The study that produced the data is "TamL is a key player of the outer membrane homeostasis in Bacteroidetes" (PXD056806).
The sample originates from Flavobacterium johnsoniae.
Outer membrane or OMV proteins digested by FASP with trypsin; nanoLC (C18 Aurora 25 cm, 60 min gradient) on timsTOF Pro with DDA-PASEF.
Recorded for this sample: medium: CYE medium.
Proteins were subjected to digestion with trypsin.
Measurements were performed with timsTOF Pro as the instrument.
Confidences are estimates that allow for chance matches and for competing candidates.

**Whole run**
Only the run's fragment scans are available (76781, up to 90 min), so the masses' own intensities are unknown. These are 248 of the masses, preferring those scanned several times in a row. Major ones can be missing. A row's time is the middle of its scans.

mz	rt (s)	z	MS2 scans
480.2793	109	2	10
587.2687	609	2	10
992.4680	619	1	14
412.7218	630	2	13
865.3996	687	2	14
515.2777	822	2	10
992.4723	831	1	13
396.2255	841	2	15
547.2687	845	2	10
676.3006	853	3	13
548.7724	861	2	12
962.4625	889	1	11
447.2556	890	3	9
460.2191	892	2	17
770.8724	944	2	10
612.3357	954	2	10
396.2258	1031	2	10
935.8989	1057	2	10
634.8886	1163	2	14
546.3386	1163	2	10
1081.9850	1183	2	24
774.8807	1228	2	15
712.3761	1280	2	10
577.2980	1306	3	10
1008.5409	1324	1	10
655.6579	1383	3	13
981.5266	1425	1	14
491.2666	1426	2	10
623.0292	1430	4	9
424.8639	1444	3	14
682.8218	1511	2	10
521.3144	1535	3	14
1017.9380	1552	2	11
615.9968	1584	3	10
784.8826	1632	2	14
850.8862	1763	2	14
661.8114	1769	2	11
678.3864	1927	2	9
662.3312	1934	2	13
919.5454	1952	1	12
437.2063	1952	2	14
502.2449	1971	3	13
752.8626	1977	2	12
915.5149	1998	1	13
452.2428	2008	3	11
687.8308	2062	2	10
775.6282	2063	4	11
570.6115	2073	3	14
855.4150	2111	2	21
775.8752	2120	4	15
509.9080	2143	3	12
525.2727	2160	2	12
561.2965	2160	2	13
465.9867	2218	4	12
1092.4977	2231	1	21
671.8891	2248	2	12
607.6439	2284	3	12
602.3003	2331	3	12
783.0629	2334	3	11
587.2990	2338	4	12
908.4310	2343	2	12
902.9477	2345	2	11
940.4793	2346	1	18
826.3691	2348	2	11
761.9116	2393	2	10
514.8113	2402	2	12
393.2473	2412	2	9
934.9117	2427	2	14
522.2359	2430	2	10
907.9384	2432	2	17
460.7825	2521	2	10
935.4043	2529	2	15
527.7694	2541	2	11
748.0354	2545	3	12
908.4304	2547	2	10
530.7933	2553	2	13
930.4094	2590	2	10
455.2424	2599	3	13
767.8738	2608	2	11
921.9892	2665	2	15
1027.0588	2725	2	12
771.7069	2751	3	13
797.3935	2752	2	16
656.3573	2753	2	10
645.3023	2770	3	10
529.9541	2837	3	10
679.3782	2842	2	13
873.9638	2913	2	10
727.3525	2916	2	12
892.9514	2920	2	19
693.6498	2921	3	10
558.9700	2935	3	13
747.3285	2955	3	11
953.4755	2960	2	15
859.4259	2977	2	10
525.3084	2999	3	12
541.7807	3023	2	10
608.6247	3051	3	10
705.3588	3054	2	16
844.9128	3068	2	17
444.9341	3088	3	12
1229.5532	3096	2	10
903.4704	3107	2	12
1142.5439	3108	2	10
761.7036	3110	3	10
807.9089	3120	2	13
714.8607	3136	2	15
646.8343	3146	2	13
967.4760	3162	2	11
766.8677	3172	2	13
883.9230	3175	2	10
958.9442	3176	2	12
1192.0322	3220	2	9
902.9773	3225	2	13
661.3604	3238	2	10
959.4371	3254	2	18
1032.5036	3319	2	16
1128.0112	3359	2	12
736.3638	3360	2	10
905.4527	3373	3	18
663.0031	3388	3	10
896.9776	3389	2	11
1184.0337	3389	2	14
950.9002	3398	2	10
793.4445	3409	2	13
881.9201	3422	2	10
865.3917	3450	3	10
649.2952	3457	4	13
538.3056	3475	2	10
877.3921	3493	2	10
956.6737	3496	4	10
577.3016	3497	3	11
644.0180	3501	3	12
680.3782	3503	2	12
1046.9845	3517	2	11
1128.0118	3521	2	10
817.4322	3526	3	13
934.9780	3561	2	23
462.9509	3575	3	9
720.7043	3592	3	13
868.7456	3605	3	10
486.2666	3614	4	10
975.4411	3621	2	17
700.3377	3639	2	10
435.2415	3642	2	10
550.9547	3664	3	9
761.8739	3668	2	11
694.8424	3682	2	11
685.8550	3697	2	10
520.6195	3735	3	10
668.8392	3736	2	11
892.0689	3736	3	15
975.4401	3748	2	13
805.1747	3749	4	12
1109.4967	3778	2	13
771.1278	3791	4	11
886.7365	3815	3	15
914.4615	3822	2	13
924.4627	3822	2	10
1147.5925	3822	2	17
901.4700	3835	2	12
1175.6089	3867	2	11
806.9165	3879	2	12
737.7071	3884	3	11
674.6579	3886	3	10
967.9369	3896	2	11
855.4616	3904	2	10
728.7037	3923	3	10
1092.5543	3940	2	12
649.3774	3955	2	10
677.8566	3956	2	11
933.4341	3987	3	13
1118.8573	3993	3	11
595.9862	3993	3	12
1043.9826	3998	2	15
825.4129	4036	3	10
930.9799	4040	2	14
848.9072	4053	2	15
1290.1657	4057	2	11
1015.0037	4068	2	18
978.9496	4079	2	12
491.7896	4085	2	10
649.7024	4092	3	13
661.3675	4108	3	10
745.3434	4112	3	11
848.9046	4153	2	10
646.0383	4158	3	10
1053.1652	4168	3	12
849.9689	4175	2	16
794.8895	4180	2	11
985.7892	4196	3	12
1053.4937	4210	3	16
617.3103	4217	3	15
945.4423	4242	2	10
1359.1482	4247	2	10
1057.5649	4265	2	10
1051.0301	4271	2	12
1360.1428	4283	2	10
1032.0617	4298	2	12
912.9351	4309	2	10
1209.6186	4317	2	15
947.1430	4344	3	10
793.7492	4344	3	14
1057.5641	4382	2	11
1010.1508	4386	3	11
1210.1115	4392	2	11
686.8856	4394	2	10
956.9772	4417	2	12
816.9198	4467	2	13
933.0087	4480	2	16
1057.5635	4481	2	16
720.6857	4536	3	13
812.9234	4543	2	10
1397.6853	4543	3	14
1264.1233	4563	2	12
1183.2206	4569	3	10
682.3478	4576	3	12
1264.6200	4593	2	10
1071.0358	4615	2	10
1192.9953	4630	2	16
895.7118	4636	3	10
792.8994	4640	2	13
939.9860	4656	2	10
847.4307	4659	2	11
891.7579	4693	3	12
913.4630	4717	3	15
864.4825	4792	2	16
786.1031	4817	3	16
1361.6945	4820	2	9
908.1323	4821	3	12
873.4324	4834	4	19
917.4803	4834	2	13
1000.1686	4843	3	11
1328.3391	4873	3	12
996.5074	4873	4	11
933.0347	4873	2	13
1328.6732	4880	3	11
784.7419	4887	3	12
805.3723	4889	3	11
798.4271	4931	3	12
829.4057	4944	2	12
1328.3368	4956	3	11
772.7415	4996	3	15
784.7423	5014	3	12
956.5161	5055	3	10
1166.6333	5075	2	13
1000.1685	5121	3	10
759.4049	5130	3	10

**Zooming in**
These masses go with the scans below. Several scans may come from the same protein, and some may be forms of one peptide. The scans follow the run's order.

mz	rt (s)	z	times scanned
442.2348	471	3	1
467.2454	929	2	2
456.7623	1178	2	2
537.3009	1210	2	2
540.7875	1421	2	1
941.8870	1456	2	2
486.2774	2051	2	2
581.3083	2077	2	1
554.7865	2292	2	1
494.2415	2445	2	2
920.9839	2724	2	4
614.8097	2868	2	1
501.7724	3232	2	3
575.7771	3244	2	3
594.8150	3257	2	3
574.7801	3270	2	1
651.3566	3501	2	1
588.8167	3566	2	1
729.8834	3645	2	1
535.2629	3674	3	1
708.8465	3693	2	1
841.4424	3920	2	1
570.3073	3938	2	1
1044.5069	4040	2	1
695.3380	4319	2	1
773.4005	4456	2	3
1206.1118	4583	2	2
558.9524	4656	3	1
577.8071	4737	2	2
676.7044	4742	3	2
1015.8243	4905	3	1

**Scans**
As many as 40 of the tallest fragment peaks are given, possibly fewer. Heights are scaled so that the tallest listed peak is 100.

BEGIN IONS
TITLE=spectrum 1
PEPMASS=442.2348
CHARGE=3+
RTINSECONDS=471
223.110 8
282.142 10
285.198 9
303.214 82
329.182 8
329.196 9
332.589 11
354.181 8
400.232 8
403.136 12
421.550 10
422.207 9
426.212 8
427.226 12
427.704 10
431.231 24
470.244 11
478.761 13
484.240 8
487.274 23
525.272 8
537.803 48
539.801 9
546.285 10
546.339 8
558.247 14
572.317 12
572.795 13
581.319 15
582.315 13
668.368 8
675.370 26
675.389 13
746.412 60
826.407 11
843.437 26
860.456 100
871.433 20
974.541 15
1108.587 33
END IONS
ID: YSTINAEKDKR
Reliability: very strong
Protein: Uncharacterized protein (Fjoh_1765, A5FJ27)
Peak identities:
* 223.110 = a2
* 303.214 = y2
* 329.182 = y5-H2O²⁺
* 400.232 = y3-H2O
* 478.761 = y8-NH3²⁺
* 487.274 = y8²⁺
* 537.803 = y9²⁺
* 546.339 = y4
* 572.317 = y10-H2O²⁺
* 572.795 = y10-NH3²⁺
* 581.319 = y10²⁺
* 675.370 = y5
* 746.412 = y6
* 843.437 = y7-NH3
* 860.456 = y7

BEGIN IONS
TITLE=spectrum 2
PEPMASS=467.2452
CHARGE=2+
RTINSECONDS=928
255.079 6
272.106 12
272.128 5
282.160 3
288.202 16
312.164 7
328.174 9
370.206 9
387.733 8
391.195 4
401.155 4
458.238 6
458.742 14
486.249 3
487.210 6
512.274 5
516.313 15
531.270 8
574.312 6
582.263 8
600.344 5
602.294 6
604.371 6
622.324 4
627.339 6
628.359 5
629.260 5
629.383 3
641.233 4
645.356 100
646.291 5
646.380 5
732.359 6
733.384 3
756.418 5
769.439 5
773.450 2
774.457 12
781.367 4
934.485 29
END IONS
ID: C[+57.0215]KELDLR
Reliability: very strong
Protein: 3,4-dihydroxy-2-butanone 4-phosphate synthase (ribB, A5FI32)
Peak identities:
* 272.106 = b2-NH3
* 288.202 = y2
* 458.238 = precursor-H2O²⁺
* 516.313 = y4
* 627.339 = y5-H2O
* 629.260 = b5-NH3
* 645.356 = y5
* 646.291 = b5
* 756.418 = y6-NH3
* 773.450 = y6

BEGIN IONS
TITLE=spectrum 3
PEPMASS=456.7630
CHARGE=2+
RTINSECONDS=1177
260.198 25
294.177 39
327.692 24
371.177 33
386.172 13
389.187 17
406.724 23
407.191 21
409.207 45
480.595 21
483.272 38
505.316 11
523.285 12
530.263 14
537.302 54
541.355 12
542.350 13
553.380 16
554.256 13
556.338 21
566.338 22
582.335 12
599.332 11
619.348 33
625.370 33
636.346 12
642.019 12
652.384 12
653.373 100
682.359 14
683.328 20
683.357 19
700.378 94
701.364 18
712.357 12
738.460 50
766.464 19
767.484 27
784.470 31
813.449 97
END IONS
ID: VIYKDFK
Reliability: very strong
Protein: Uncharacterized protein (Fjoh_1765, A5FJ27)
Peak identities:
* 294.177 = y2
* 407.191 = internal YKD
* 409.207 = y3
* 537.302 = y4
* 554.256 = internal YKDF
* 619.348 = b5
* 682.359 = y5-H2O
* 683.328 = y5-NH3
* 700.378 = y5
* 813.449 = y6

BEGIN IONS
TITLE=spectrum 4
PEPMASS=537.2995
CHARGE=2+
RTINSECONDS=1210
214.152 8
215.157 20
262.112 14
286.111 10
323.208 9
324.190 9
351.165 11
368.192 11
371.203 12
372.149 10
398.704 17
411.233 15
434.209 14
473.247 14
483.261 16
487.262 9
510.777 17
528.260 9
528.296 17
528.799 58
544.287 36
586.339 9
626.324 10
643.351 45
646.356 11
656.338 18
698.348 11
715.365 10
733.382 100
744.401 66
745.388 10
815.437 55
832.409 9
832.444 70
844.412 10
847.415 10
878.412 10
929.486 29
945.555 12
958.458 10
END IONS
ID: QIVSTNNGLK
Reliability: very strong
Protein: WavE lipopolysaccharide synthesis (Fjoh_0346, A5FN41)
Peak identities:
* 214.152 = a2
* 323.208 = b3-H2O
* 324.190 = b3-NH3
* 411.233 = b4-NH3
* 528.296 = precursor-H2O²⁺
* 528.799 = precursor-NH3²⁺
* 626.324 = b6-NH3
* 643.351 = b6
* 646.356 = y6
* 715.365 = y7-H2O
* 733.382 = y7
* 815.437 = y8-NH3
* 832.444 = y8
* 945.555 = y9

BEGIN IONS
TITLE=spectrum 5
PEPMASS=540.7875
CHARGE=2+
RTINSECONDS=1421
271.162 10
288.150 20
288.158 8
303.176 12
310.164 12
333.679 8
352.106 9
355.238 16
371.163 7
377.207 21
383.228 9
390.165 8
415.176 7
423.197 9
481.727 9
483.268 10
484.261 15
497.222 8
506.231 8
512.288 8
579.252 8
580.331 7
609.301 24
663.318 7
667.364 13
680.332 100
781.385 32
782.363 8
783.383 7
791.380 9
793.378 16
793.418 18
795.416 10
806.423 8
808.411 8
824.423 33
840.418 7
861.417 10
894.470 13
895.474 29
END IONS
ID: SVTIAGQNYK
Reliability: strong
Protein: MoxR-like ATPase (SAMN05444388_11336, A0A1M5U7V8)
Peak identities:
* 288.158 = b3
* 383.228 = b4-H2O
* 609.301 = y5
* 663.318 = y6-NH3
* 680.332 = y6
* 793.418 = y7
* 894.470 = y8

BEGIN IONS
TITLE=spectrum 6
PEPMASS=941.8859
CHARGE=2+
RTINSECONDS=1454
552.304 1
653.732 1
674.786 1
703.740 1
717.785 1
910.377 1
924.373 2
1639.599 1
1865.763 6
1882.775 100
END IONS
ID: GYIDSYDDHDNENTPK
Reliability: weak
Protein: Uncharacterized protein (Fjoh_1765, A5FJ27), if the peptide is right
Peak identities:
* 717.785 = y12²⁺
* 1639.599 = b14
* 1882.775 = precursor

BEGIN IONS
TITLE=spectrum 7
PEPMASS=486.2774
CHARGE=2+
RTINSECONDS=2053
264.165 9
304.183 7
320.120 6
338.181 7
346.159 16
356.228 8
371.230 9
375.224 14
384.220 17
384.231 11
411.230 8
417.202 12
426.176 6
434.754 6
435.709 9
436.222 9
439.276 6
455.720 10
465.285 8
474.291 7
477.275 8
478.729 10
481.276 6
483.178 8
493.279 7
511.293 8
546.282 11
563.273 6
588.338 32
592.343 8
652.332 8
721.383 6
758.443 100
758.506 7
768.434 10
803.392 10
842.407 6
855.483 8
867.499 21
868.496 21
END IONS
ID: NVGINVVEK
Reliability: very strong
Protein: Ferrous iron transport protein B (SAMN05444388_108139, A0A1M5RGG4)
Peak identities:
* 356.228 = a4
* 375.224 = y3
* 384.220 = b4
* 474.291 = y4
* 477.275 = precursor-H2O²⁺
* 588.338 = y5
* 758.443 = y7

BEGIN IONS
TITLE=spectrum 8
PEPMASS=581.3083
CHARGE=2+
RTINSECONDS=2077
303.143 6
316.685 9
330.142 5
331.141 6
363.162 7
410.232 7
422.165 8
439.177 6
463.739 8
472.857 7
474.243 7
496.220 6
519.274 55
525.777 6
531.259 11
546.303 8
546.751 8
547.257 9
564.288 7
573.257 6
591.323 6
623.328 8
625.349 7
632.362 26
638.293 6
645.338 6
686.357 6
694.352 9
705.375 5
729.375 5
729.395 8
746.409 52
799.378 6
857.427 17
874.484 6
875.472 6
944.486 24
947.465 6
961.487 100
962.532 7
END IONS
ID: SISQNISIDGK
Reliability: strong
Protein: Uncharacterized protein (Fjoh_1765, A5FJ27)
Peak identities:
* 316.685 = y6²⁺
* 330.142 = internal SQN
* 519.274 = y5
* 632.362 = y6
* 729.375 = y7-NH3
* 746.409 = y7
* 857.427 = y8-NH3
* 944.486 = y9-NH3
* 961.487 = y9

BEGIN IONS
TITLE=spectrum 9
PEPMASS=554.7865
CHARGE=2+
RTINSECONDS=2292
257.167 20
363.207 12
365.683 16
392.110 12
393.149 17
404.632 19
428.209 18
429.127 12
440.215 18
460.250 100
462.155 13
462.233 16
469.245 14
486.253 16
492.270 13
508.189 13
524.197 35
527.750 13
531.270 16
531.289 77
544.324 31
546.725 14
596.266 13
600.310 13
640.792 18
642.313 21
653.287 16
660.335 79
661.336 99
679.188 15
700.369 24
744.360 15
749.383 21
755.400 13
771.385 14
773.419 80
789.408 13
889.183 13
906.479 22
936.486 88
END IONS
ID: TAYLEAGIDR
Reliability: very strong
Protein: Glutamate-1-semialdehyde 2,1-aminomutase (hemL, A5FIM3)
Peak identities:
* 460.250 = y4
* 531.289 = y5
* 642.313 = y6-H2O
* 660.335 = y6
* 755.400 = y7-H2O
* 773.419 = y7
* 936.486 = y8

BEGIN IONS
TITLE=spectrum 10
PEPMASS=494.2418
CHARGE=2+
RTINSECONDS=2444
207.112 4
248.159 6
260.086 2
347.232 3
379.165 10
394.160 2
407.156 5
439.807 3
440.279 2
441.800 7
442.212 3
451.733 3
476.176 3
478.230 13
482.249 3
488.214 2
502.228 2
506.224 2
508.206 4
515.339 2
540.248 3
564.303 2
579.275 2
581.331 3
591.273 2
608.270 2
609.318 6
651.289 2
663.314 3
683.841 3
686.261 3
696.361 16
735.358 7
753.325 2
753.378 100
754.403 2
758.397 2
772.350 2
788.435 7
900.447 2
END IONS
ID: SFGSDFVTK
Reliability: very strong
Protein: Uncharacterized protein (Fjoh_1765, A5FJ27)
Peak identities:
* 207.112 = a2
* 248.159 = y2
* 260.086 = internal GSD
* 347.232 = y3
* 379.165 = b4
* 407.156 = internal FGSD
* 442.212 = y8-NH3²⁺
* 476.176 = b5-H2O
* 609.318 = y5
* 696.361 = y6
* 735.358 = y7-H2O
* 753.378 = y7
* 900.447 = y8

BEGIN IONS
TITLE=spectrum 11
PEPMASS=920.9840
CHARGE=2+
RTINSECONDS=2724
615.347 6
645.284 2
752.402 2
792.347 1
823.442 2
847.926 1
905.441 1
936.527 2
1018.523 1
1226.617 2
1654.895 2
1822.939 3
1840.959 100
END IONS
ID: unassigned

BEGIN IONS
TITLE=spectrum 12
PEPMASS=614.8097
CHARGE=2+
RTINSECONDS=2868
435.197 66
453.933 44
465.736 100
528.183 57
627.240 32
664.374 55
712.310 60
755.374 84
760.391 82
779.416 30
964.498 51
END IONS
ID: YTWNFVDRK
Reliability: strong
Protein: Uncharacterized protein (Fjoh_1765, A5FJ27)
Peak identities:
* 664.374 = y5
* 712.310 = b5
* 964.498 = y7

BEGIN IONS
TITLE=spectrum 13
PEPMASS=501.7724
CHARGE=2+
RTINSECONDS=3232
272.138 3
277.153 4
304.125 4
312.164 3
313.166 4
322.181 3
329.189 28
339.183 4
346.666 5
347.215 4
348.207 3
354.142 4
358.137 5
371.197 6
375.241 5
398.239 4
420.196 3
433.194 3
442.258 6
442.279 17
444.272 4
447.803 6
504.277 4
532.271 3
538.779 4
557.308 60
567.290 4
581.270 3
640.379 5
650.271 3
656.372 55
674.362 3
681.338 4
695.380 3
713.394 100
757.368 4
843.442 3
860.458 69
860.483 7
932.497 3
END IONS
ID: AAFGVDIGPR
Reliability: very strong
Protein: Uncharacterized protein (Fjoh_1765, A5FJ27)
Peak identities:
* 272.138 = b3-H2O
* 312.164 = y3-NH3
* 329.189 = y3
* 442.279 = y4
* 557.308 = y5
* 656.372 = y6
* 674.362 = b7
* 695.380 = y7-H2O
* 713.394 = y7
* 843.442 = y8-NH3
* 860.458 = y8

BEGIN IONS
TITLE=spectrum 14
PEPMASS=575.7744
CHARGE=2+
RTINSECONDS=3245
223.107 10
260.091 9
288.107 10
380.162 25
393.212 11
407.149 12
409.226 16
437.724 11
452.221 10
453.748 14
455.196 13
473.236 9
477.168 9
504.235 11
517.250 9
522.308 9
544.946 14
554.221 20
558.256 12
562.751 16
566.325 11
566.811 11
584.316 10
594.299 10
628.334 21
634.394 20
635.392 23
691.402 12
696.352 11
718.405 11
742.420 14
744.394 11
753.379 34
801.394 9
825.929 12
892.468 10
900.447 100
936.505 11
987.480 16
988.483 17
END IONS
Against scan 10, this peptide measures about 163.07 Da heavier. Shared peaks include scan 10's y6, y7 and y8.
ID: YSFGSDFVTK
Reliability: strong
Protein: Uncharacterized protein (Fjoh_1765, A5FJ27)
Peak identities:
* 223.107 = a2
* 380.162 = b3-H2O
* 455.196 = b4
* 696.352 = y6
* 753.379 = y7
* 900.447 = y8
* 987.480 = y9
* 988.483 = y9+i

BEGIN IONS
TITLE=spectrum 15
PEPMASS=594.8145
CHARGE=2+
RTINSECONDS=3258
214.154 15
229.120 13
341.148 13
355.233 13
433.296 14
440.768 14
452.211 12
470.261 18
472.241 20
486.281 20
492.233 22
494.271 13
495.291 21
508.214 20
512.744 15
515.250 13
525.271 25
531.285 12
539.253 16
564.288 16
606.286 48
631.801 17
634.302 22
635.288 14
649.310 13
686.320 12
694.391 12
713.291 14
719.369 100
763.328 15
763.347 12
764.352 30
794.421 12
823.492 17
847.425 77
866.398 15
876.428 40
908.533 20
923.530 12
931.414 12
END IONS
ID: DLLQLNDTTR
Reliability: very strong
Protein: Lipoprotein (SAMN05444388_10841, A0A1M5R7D8)
Peak identities:
* 229.120 = b2
* 355.233 = internal LLQ
* 470.261 = b4
* 472.241 = y8-NH3²⁺
* 492.233 = y4
* 606.286 = y5
* 719.369 = y6
* 847.425 = y7

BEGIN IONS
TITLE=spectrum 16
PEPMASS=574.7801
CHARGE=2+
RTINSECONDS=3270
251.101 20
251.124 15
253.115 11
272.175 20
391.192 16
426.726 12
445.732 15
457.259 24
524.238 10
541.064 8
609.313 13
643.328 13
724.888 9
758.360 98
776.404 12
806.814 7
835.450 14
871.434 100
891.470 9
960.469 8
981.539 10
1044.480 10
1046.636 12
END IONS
ID: NYLDWGAGPR
Reliability: very strong
Protein: MoxR-like ATPase (SAMN05444388_11336, A0A1M5U7V8)
Peak identities:
* 272.175 = y2
* 391.192 = b3
* 457.259 = y5
* 643.328 = y6
* 758.360 = y7
* 871.434 = y8

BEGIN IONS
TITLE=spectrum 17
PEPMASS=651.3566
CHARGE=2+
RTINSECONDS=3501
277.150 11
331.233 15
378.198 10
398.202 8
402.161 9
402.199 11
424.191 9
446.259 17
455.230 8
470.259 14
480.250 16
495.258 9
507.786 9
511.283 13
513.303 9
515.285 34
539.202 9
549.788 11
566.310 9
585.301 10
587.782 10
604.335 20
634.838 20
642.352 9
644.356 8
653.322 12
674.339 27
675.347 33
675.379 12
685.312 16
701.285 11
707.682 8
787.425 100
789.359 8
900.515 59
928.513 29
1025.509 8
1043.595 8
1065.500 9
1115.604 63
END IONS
ID: SVTNLLNNDALK
Reliability: very strong
Protein: Uncharacterized protein (Fjoh_1765, A5FJ27)
Peak identities:
* 331.233 = y3
* 402.199 = b4
* 446.259 = y4
* 507.786 = y9²⁺
* 515.285 = b5
* 549.788 = y10-NH3²⁺
* 642.352 = precursor-H2O²⁺
* 674.339 = y6
* 787.425 = y7
* 900.515 = y8
* 1025.509 = b10-NH3
* 1115.604 = y10

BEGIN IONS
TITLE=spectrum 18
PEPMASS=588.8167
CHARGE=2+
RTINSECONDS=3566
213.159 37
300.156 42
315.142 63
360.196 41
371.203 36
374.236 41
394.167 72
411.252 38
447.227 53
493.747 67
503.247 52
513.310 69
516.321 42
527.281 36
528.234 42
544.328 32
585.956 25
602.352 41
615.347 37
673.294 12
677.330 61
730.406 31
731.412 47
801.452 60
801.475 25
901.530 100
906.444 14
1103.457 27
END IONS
ID: EFVAQDILNK
Reliability: strong
Protein: Coenzyme A biosynthesis bifunctional protein CoaBC (coaBC, A0A1M5MB03)
Peak identities:
* 374.236 = y3
* 447.227 = b4
* 602.352 = y5
* 673.294 = b6-NH3
* 730.406 = y6
* 801.452 = y7

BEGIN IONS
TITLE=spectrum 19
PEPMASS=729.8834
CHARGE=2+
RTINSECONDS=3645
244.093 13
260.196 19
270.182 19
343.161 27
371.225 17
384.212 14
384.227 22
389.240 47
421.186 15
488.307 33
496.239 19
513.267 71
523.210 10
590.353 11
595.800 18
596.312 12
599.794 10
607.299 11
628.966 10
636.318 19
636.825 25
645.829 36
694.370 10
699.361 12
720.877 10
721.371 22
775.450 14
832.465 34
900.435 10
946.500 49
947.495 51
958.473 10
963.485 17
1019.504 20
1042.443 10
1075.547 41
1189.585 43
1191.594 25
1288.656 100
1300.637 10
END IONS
ID: AVVNENGWTVEIK
Reliability: very strong
Protein: Uncharacterized protein (Fjoh_1765, A5FJ27)
Peak identities:
* 244.093 = internal NE
* 260.196 = y2
* 270.182 = b3
* 343.161 = internal VNE
* 371.225 = y3-H2O
* 384.227 = b4
* 389.240 = y3
* 488.307 = y4
* 496.239 = b5-NH3
* 513.267 = b5
* 636.318 = y11-NH3²⁺
* 636.825 = y11-NH3²⁺+i
* 694.370 = y12²⁺
* 720.877 = precursor-H2O²⁺
* 721.371 = precursor-NH3²⁺
* 832.465 = y7
* 946.500 = y8
* 947.495 = y8+i
* 1075.547 = y9
* 1189.585 = y10
* 1288.656 = y11

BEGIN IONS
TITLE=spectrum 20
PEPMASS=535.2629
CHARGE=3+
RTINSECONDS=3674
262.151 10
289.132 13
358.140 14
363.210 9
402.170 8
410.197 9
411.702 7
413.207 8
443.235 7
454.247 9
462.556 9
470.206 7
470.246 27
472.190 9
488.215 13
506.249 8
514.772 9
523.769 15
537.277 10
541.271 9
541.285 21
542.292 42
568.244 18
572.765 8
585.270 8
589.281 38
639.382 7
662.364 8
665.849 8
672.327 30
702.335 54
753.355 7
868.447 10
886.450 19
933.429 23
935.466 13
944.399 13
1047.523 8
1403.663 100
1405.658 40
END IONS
ID: VTPEMINFMATHGR
Reliability: very strong
Protein: 3,4-dihydroxy-2-butanone 4-phosphate synthase (ribB, A5FI32)
Peak identities:
* 410.197 = y7²⁺
* 470.246 = y4
* 488.215 = internal EMIN
* 523.769 = y9²⁺
* 541.285 = y5
* 585.270 = internal PEMIN
* 589.281 = y10²⁺
* 672.327 = y6
* 702.335 = y12²⁺
* 933.429 = y8
* 1403.663 = y12

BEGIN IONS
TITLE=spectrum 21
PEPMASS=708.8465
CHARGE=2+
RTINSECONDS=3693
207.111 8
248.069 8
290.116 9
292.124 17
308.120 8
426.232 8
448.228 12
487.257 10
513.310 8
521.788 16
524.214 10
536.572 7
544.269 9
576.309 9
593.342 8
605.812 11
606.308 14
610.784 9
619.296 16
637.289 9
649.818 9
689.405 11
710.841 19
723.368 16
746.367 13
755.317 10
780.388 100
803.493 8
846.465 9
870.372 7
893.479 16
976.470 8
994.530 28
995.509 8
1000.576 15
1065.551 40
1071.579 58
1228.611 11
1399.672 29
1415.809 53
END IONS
ID: GMYATLGFAETAGK
Reliability: very strong
Protein: Uncharacterized protein (Fjoh_1765, A5FJ27)
Peak identities:
* 487.257 = y5-H2O
* 524.214 = b5
* 576.309 = y6
* 605.812 = y12-H2O²⁺
* 606.308 = y12-NH3²⁺
* 619.296 = b6-H2O
* 637.289 = b6
* 723.368 = y7
* 780.388 = y8
* 893.479 = y9
* 994.530 = y10
* 1065.551 = y11
* 1228.611 = y12

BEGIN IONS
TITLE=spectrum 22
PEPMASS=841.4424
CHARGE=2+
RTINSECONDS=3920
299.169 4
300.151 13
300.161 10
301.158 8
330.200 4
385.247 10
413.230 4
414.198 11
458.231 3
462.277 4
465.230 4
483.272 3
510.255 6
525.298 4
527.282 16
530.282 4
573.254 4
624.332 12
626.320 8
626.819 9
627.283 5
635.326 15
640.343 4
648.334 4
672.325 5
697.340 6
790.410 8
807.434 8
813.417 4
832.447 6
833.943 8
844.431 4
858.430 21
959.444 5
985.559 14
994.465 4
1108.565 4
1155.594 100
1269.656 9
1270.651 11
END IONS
ID: AIDINPSISVVDEPGR
Reliability: very strong
Protein: Uncharacterized protein (Fjoh_1765, A5FJ27)
Peak identities:
* 300.151 = b3
* 413.230 = b4
* 458.231 = y4
* 510.255 = b5-NH3
* 527.282 = b5
* 573.254 = y5
* 624.332 = b6
* 626.320 = y12-H2O²⁺
* 626.819 = y12-NH3²⁺
* 635.326 = y12²⁺
* 672.325 = y6
* 807.434 = b8-NH3
* 832.447 = precursor-H2O²⁺
* 858.430 = y8
* 1155.594 = y11
* 1269.656 = y12
* 1270.651 = y12+i

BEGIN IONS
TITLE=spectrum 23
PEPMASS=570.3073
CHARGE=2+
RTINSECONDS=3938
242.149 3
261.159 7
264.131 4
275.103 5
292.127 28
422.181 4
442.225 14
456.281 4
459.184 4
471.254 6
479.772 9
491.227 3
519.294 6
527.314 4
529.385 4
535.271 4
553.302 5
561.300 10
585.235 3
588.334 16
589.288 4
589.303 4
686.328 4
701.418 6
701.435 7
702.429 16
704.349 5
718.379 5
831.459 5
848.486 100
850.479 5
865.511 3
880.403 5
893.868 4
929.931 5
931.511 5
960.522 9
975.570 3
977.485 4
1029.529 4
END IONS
ID: YQFINDVLK
Reliability: very strong
Protein: Ferrous iron transport protein B (SAMN05444388_108139, A0A1M5RGG4)
Peak identities:
* 261.159 = internal FI
* 264.131 = a2
* 275.103 = b2-NH3
* 292.127 = b2
* 442.225 = internal INDV
* 456.281 = y4-H2O
* 479.772 = y8-H2O²⁺
* 561.300 = precursor-H2O²⁺
* 588.334 = y5
* 701.418 = y6
* 831.459 = y7-NH3
* 848.486 = y7

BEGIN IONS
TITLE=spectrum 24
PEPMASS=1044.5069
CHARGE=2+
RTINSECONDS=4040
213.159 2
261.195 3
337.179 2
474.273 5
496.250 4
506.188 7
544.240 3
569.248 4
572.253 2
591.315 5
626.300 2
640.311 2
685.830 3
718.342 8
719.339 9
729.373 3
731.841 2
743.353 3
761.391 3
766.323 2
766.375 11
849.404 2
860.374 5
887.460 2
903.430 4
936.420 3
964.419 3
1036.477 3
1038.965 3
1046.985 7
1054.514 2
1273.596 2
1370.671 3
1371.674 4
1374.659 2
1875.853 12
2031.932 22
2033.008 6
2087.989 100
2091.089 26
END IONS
ID: IVFNEDPGSISYNDYNLK
Reliability: strong
Protein: WavE lipopolysaccharide synthesis (Fjoh_0346, A5FN41)
Peak identities:
* 213.159 = b2
* 474.273 = b4
* 685.830 = y12²⁺
* 718.342 = b6
* 743.353 = y13²⁺
* 766.375 = y6
* 1054.514 = b10-H2O
* 1273.596 = y11
* 1370.671 = y12
* 1371.674 = y12+i
* 1875.853 = y16
* 2087.989 = precursor

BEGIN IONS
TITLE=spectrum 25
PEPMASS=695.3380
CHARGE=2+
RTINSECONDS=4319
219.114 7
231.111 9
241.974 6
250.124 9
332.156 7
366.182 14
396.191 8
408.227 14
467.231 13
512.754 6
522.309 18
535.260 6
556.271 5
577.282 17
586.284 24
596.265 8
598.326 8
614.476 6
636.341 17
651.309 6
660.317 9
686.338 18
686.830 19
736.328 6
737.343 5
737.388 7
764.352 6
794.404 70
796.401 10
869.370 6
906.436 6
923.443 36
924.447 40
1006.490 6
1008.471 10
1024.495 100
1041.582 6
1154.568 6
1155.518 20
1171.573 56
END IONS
ID: AFFTEGTDLFNK
Reliability: very strong
Protein: Uncharacterized protein (Fjoh_1765, A5FJ27)
Peak identities:
* 219.114 = b2
* 366.182 = b3
* 396.191 = internal FFT
* 408.227 = y3
* 467.231 = b4
* 512.754 = y9²⁺
* 577.282 = y10-H2O²⁺
* 586.284 = y10²⁺
* 596.265 = b5
* 636.341 = y5
* 651.309 = y11-NH3²⁺
* 686.338 = precursor-H2O²⁺
* 686.830 = precursor-NH3²⁺
* 736.328 = b7-H2O
* 737.388 = y6
* 794.404 = y7
* 869.370 = b8
* 906.436 = y8-NH3
* 923.443 = y8
* 924.447 = y8+i
* 1006.490 = y9-H2O
* 1024.495 = y9
* 1171.573 = y10

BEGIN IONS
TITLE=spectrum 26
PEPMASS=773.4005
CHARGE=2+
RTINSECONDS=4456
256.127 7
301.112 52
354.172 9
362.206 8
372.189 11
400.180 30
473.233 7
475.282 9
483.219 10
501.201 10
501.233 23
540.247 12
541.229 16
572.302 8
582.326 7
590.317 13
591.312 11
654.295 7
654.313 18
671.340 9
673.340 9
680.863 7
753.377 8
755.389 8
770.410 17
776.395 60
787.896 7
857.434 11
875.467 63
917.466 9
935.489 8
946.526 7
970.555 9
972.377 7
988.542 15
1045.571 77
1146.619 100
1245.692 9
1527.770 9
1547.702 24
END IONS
ID: DANVTGLVWDLNTK
Reliability: very strong
Protein: Uncharacterized protein (Fjoh_1765, A5FJ27)
Peak identities:
* 301.112 = b3
* 362.206 = y3
* 372.189 = a4
* 400.180 = b4
* 475.282 = y4
* 483.219 = b5-H2O
* 501.233 = b5
* 540.247 = b6-H2O
* 541.229 = b6-NH3
* 572.302 = y5-H2O
* 590.317 = y5
* 654.313 = b7-NH3
* 671.340 = b7
* 753.377 = b8-NH3
* 770.410 = b8
* 776.395 = y6
* 875.467 = y7
* 970.555 = y8-H2O
* 988.542 = y8
* 1045.571 = y9
* 1146.619 = y10
* 1245.692 = y11

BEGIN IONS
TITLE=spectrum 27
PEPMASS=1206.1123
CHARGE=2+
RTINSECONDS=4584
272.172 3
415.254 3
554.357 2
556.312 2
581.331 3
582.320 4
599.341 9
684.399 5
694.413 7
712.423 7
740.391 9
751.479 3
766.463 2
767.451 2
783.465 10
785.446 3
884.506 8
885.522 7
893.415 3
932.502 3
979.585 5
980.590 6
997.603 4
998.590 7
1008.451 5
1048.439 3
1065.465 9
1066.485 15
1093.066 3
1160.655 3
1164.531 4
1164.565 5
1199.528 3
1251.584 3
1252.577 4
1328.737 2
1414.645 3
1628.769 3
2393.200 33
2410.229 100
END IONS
ID: EVLVGTLATIYSVGDSDNESTIK
Reliability: strong
Protein: Ferrous iron transport protein B (SAMN05444388_108139, A0A1M5RGG4)
Peak identities:
* 581.331 = b6-H2O
* 599.341 = b6
* 694.413 = b7-H2O
* 712.423 = b7
* 783.465 = b8
* 884.506 = b9
* 893.415 = y8
* 979.585 = b10-H2O
* 980.590 = b10-H2O+i
* 997.603 = b10
* 1008.451 = y9
* 1048.439 = y10-NH3
* 1065.465 = y10
* 1160.655 = b11
* 1164.531 = y11
* 1251.584 = y12
* 1252.577 = y12+i
* 1328.737 = b13-H2O
* 1414.645 = y13
* 1628.769 = y15

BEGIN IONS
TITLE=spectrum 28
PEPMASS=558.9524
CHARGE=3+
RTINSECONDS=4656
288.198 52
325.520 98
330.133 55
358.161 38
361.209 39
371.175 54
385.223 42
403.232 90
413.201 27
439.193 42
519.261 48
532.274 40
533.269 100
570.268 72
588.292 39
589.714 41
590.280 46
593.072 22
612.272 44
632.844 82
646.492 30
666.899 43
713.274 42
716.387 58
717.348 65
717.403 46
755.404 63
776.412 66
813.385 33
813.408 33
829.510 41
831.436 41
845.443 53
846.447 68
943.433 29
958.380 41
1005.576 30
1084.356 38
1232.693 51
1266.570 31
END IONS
ID: IQMNTIEEAIEDIR
Reliability: very strong
Protein: 3,4-dihydroxy-2-butanone 4-phosphate synthase (ribB, A5FI32)
Peak identities:
* 288.198 = y2
* 330.133 = internal EEA
* 358.161 = internal IED
* 385.223 = y3-H2O
* 403.232 = y3
* 532.274 = y4
* 570.268 = b5-H2O
* 588.292 = b5
* 716.387 = y6
* 717.348 = y12²⁺
* 813.385 = b7-NH3
* 845.443 = y7

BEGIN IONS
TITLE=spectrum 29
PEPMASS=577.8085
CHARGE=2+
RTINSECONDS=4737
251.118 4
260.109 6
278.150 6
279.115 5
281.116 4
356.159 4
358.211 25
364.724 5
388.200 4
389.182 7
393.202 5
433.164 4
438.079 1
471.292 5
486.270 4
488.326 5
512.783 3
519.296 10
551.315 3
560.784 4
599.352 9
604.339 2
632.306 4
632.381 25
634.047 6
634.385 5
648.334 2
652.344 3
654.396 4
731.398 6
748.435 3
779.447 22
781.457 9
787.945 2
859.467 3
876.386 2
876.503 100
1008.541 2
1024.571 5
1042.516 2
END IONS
ID: MFPFIIQMK
Reliability: very strong
Protein: Regulator of cell morphogenesis and NO signaling (SAMN05444388_11232, A0A1M6ZMF3)
Peak identities:
* 251.118 = a2
* 260.109 = internal QM
* 278.150 = y2
* 279.115 = b2
* 358.211 = internal PFI
* 388.200 = y3-H2O
* 389.182 = y3-NH3
* 519.296 = y4
* 599.352 = internal PFIIQ
* 632.381 = y5
* 731.398 = b6-H2O
* 779.447 = y6
* 876.503 = y7

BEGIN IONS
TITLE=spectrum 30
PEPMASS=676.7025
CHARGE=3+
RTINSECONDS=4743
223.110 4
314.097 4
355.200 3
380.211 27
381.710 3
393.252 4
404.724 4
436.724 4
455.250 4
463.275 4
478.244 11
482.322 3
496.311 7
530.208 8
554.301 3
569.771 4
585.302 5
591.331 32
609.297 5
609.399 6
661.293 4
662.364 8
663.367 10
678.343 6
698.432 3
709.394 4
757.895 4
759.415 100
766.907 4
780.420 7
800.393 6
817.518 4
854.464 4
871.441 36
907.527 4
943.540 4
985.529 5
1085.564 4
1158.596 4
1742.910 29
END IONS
ID: SVVPLISGTAC[+57.0215]AIPAIMATR
Reliability: strong
Protein: Ferrous iron transport protein B (SAMN05444388_108139, A0A1M5RGG4)
Peak identities:
* 380.211 = y7²⁺
* 463.275 = y9-H2O²⁺
* 478.244 = y4
* 496.311 = b5
* 585.302 = internal PAIMAT
* 591.331 = y5
* 609.399 = b6
* 662.364 = y6
* 757.895 = y15-H2O²⁺
* 759.415 = y7
* 766.907 = y15²⁺
* 907.527 = b10-H2O
* 943.540 = y9
* 1085.564 = b11
* 1742.910 = y17

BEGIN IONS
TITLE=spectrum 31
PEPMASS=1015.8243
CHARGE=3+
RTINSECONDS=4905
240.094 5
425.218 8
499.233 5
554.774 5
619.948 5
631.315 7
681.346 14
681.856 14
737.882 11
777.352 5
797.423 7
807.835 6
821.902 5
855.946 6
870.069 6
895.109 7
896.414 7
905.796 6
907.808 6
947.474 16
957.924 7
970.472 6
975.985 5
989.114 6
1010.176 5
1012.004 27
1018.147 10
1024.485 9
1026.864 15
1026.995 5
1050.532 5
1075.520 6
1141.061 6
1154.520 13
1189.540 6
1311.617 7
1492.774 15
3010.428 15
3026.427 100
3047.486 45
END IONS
ID: IHSSQVNNDLLGTLTNNAEQQLDDMFK
Reliability: weak
Protein: 3,4-dihydroxy-2-butanone 4-phosphate synthase (ribB, A5FI32), if the peptide is right
Peak identities:
* 425.218 = b4
* 554.774 = b10²⁺
* 631.315 = b12-NH3²⁺
* 681.346 = b13-H2O²⁺
* 737.882 = b14-H2O²⁺
* 777.352 = y13²⁺
* 797.423 = b15²⁺
* 896.414 = y7
* 1024.485 = y8
* 1075.520 = b20²⁺
* 1492.774 = b14

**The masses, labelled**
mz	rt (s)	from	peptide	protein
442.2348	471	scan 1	YSTINAEKDKR	Uncharacterized protein (A5FJ27)
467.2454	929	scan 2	C[+57.0215]KELDLR	ribB
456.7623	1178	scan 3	VIYKDFK	Uncharacterized protein (A5FJ27)
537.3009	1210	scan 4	QIVSTNNGLK	WavE lipopolysaccharide synthesis (A5FN41)
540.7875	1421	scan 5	SVTIAGQNYK	MoxR-like ATPase (A0A1M5U7V8)
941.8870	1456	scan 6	GYIDSYDDHDNENTPK (uncertain)	Uncharacterized protein (A5FJ27), if the peptide is right
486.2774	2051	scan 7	NVGINVVEK	Ferrous iron transport protein B (A0A1M5RGG4)
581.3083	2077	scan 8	SISQNISIDGK	Uncharacterized protein (A5FJ27)
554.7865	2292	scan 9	TAYLEAGIDR	hemL
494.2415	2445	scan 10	SFGSDFVTK	Uncharacterized protein (A5FJ27)
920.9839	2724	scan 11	unknown	-
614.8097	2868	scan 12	YTWNFVDRK	Uncharacterized protein (A5FJ27)
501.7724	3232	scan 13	AAFGVDIGPR	Uncharacterized protein (A5FJ27)
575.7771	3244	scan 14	YSFGSDFVTK	Uncharacterized protein (A5FJ27)
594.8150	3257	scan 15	DLLQLNDTTR	Lipoprotein (A0A1M5R7D8)
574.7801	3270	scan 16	NYLDWGAGPR	MoxR-like ATPase (A0A1M5U7V8)
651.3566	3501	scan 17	SVTNLLNNDALK	Uncharacterized protein (A5FJ27)
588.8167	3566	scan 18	EFVAQDILNK	coaBC
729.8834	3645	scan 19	AVVNENGWTVEIK	Uncharacterized protein (A5FJ27)
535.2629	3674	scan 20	VTPEMINFMATHGR	ribB
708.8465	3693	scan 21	GMYATLGFAETAGK	Uncharacterized protein (A5FJ27)
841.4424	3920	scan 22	AIDINPSISVVDEPGR	Uncharacterized protein (A5FJ27)
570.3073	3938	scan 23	YQFINDVLK	Ferrous iron transport protein B (A0A1M5RGG4)
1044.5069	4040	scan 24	IVFNEDPGSISYNDYNLK	WavE lipopolysaccharide synthesis (A5FN41)
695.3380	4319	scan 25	AFFTEGTDLFNK	Uncharacterized protein (A5FJ27)
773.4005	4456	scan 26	DANVTGLVWDLNTK	Uncharacterized protein (A5FJ27)
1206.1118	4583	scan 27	EVLVGTLATIYSVGDSDNESTIK	Ferrous iron transport protein B (A0A1M5RGG4)
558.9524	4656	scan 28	IQMNTIEEAIEDIR	ribB
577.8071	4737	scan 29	MFPFIIQMK	Regulator of cell morphogenesis and NO signaling (A0A1M6ZMF3)
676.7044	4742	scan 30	SVVPLISGTAC[+57.0215]AIPAIMATR	Ferrous iron transport protein B (A0A1M5RGG4)
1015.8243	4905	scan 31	IHSSQVNNDLLGTLTNNAEQQLDDMFK (uncertain)	ribB, if the peptide is right

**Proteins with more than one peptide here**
- Scans 1, 3, 8, 10, 12, 13, 14, 17, 19, 21, 22, 25 and 26: 13 peptides of Uncharacterized protein (Fjoh_1765, A5FJ27). These scans cover residues 27-37, 157-169, 200-208, 301-312, 424-437, 449-473, 476-485, 602-627, 765-771 and 773-784 of its 808 residues. Scan 6 may belong here too.
- Scans 2, 20 and 28: 3 peptides of 3,4-dihydroxy-2-butanone 4-phosphate synthase (ribB, A5FI32). These scans cover residues 5-18, 44-57 and 69-75 of its 376 residues. Scan 31 may belong here too.
- Scans 4 and 24: 2 peptides of WavE lipopolysaccharide synthesis (Fjoh_0346, A5FN41). These scans cover residues 63-80 and 89-98 of its 328 residues.
- Scans 5 and 16: 2 peptides of MoxR-like ATPase (SAMN05444388_11336, A0A1M5U7V8). These scans cover residues 132-141 and 249-258 of its 317 residues.
- Scans 7, 23, 27 and 30: 4 peptides of Ferrous iron transport protein B (SAMN05444388_108139, A0A1M5RGG4). These scans cover residues 244-252, 383-402, 497-505 and 603-625 of its 699 residues.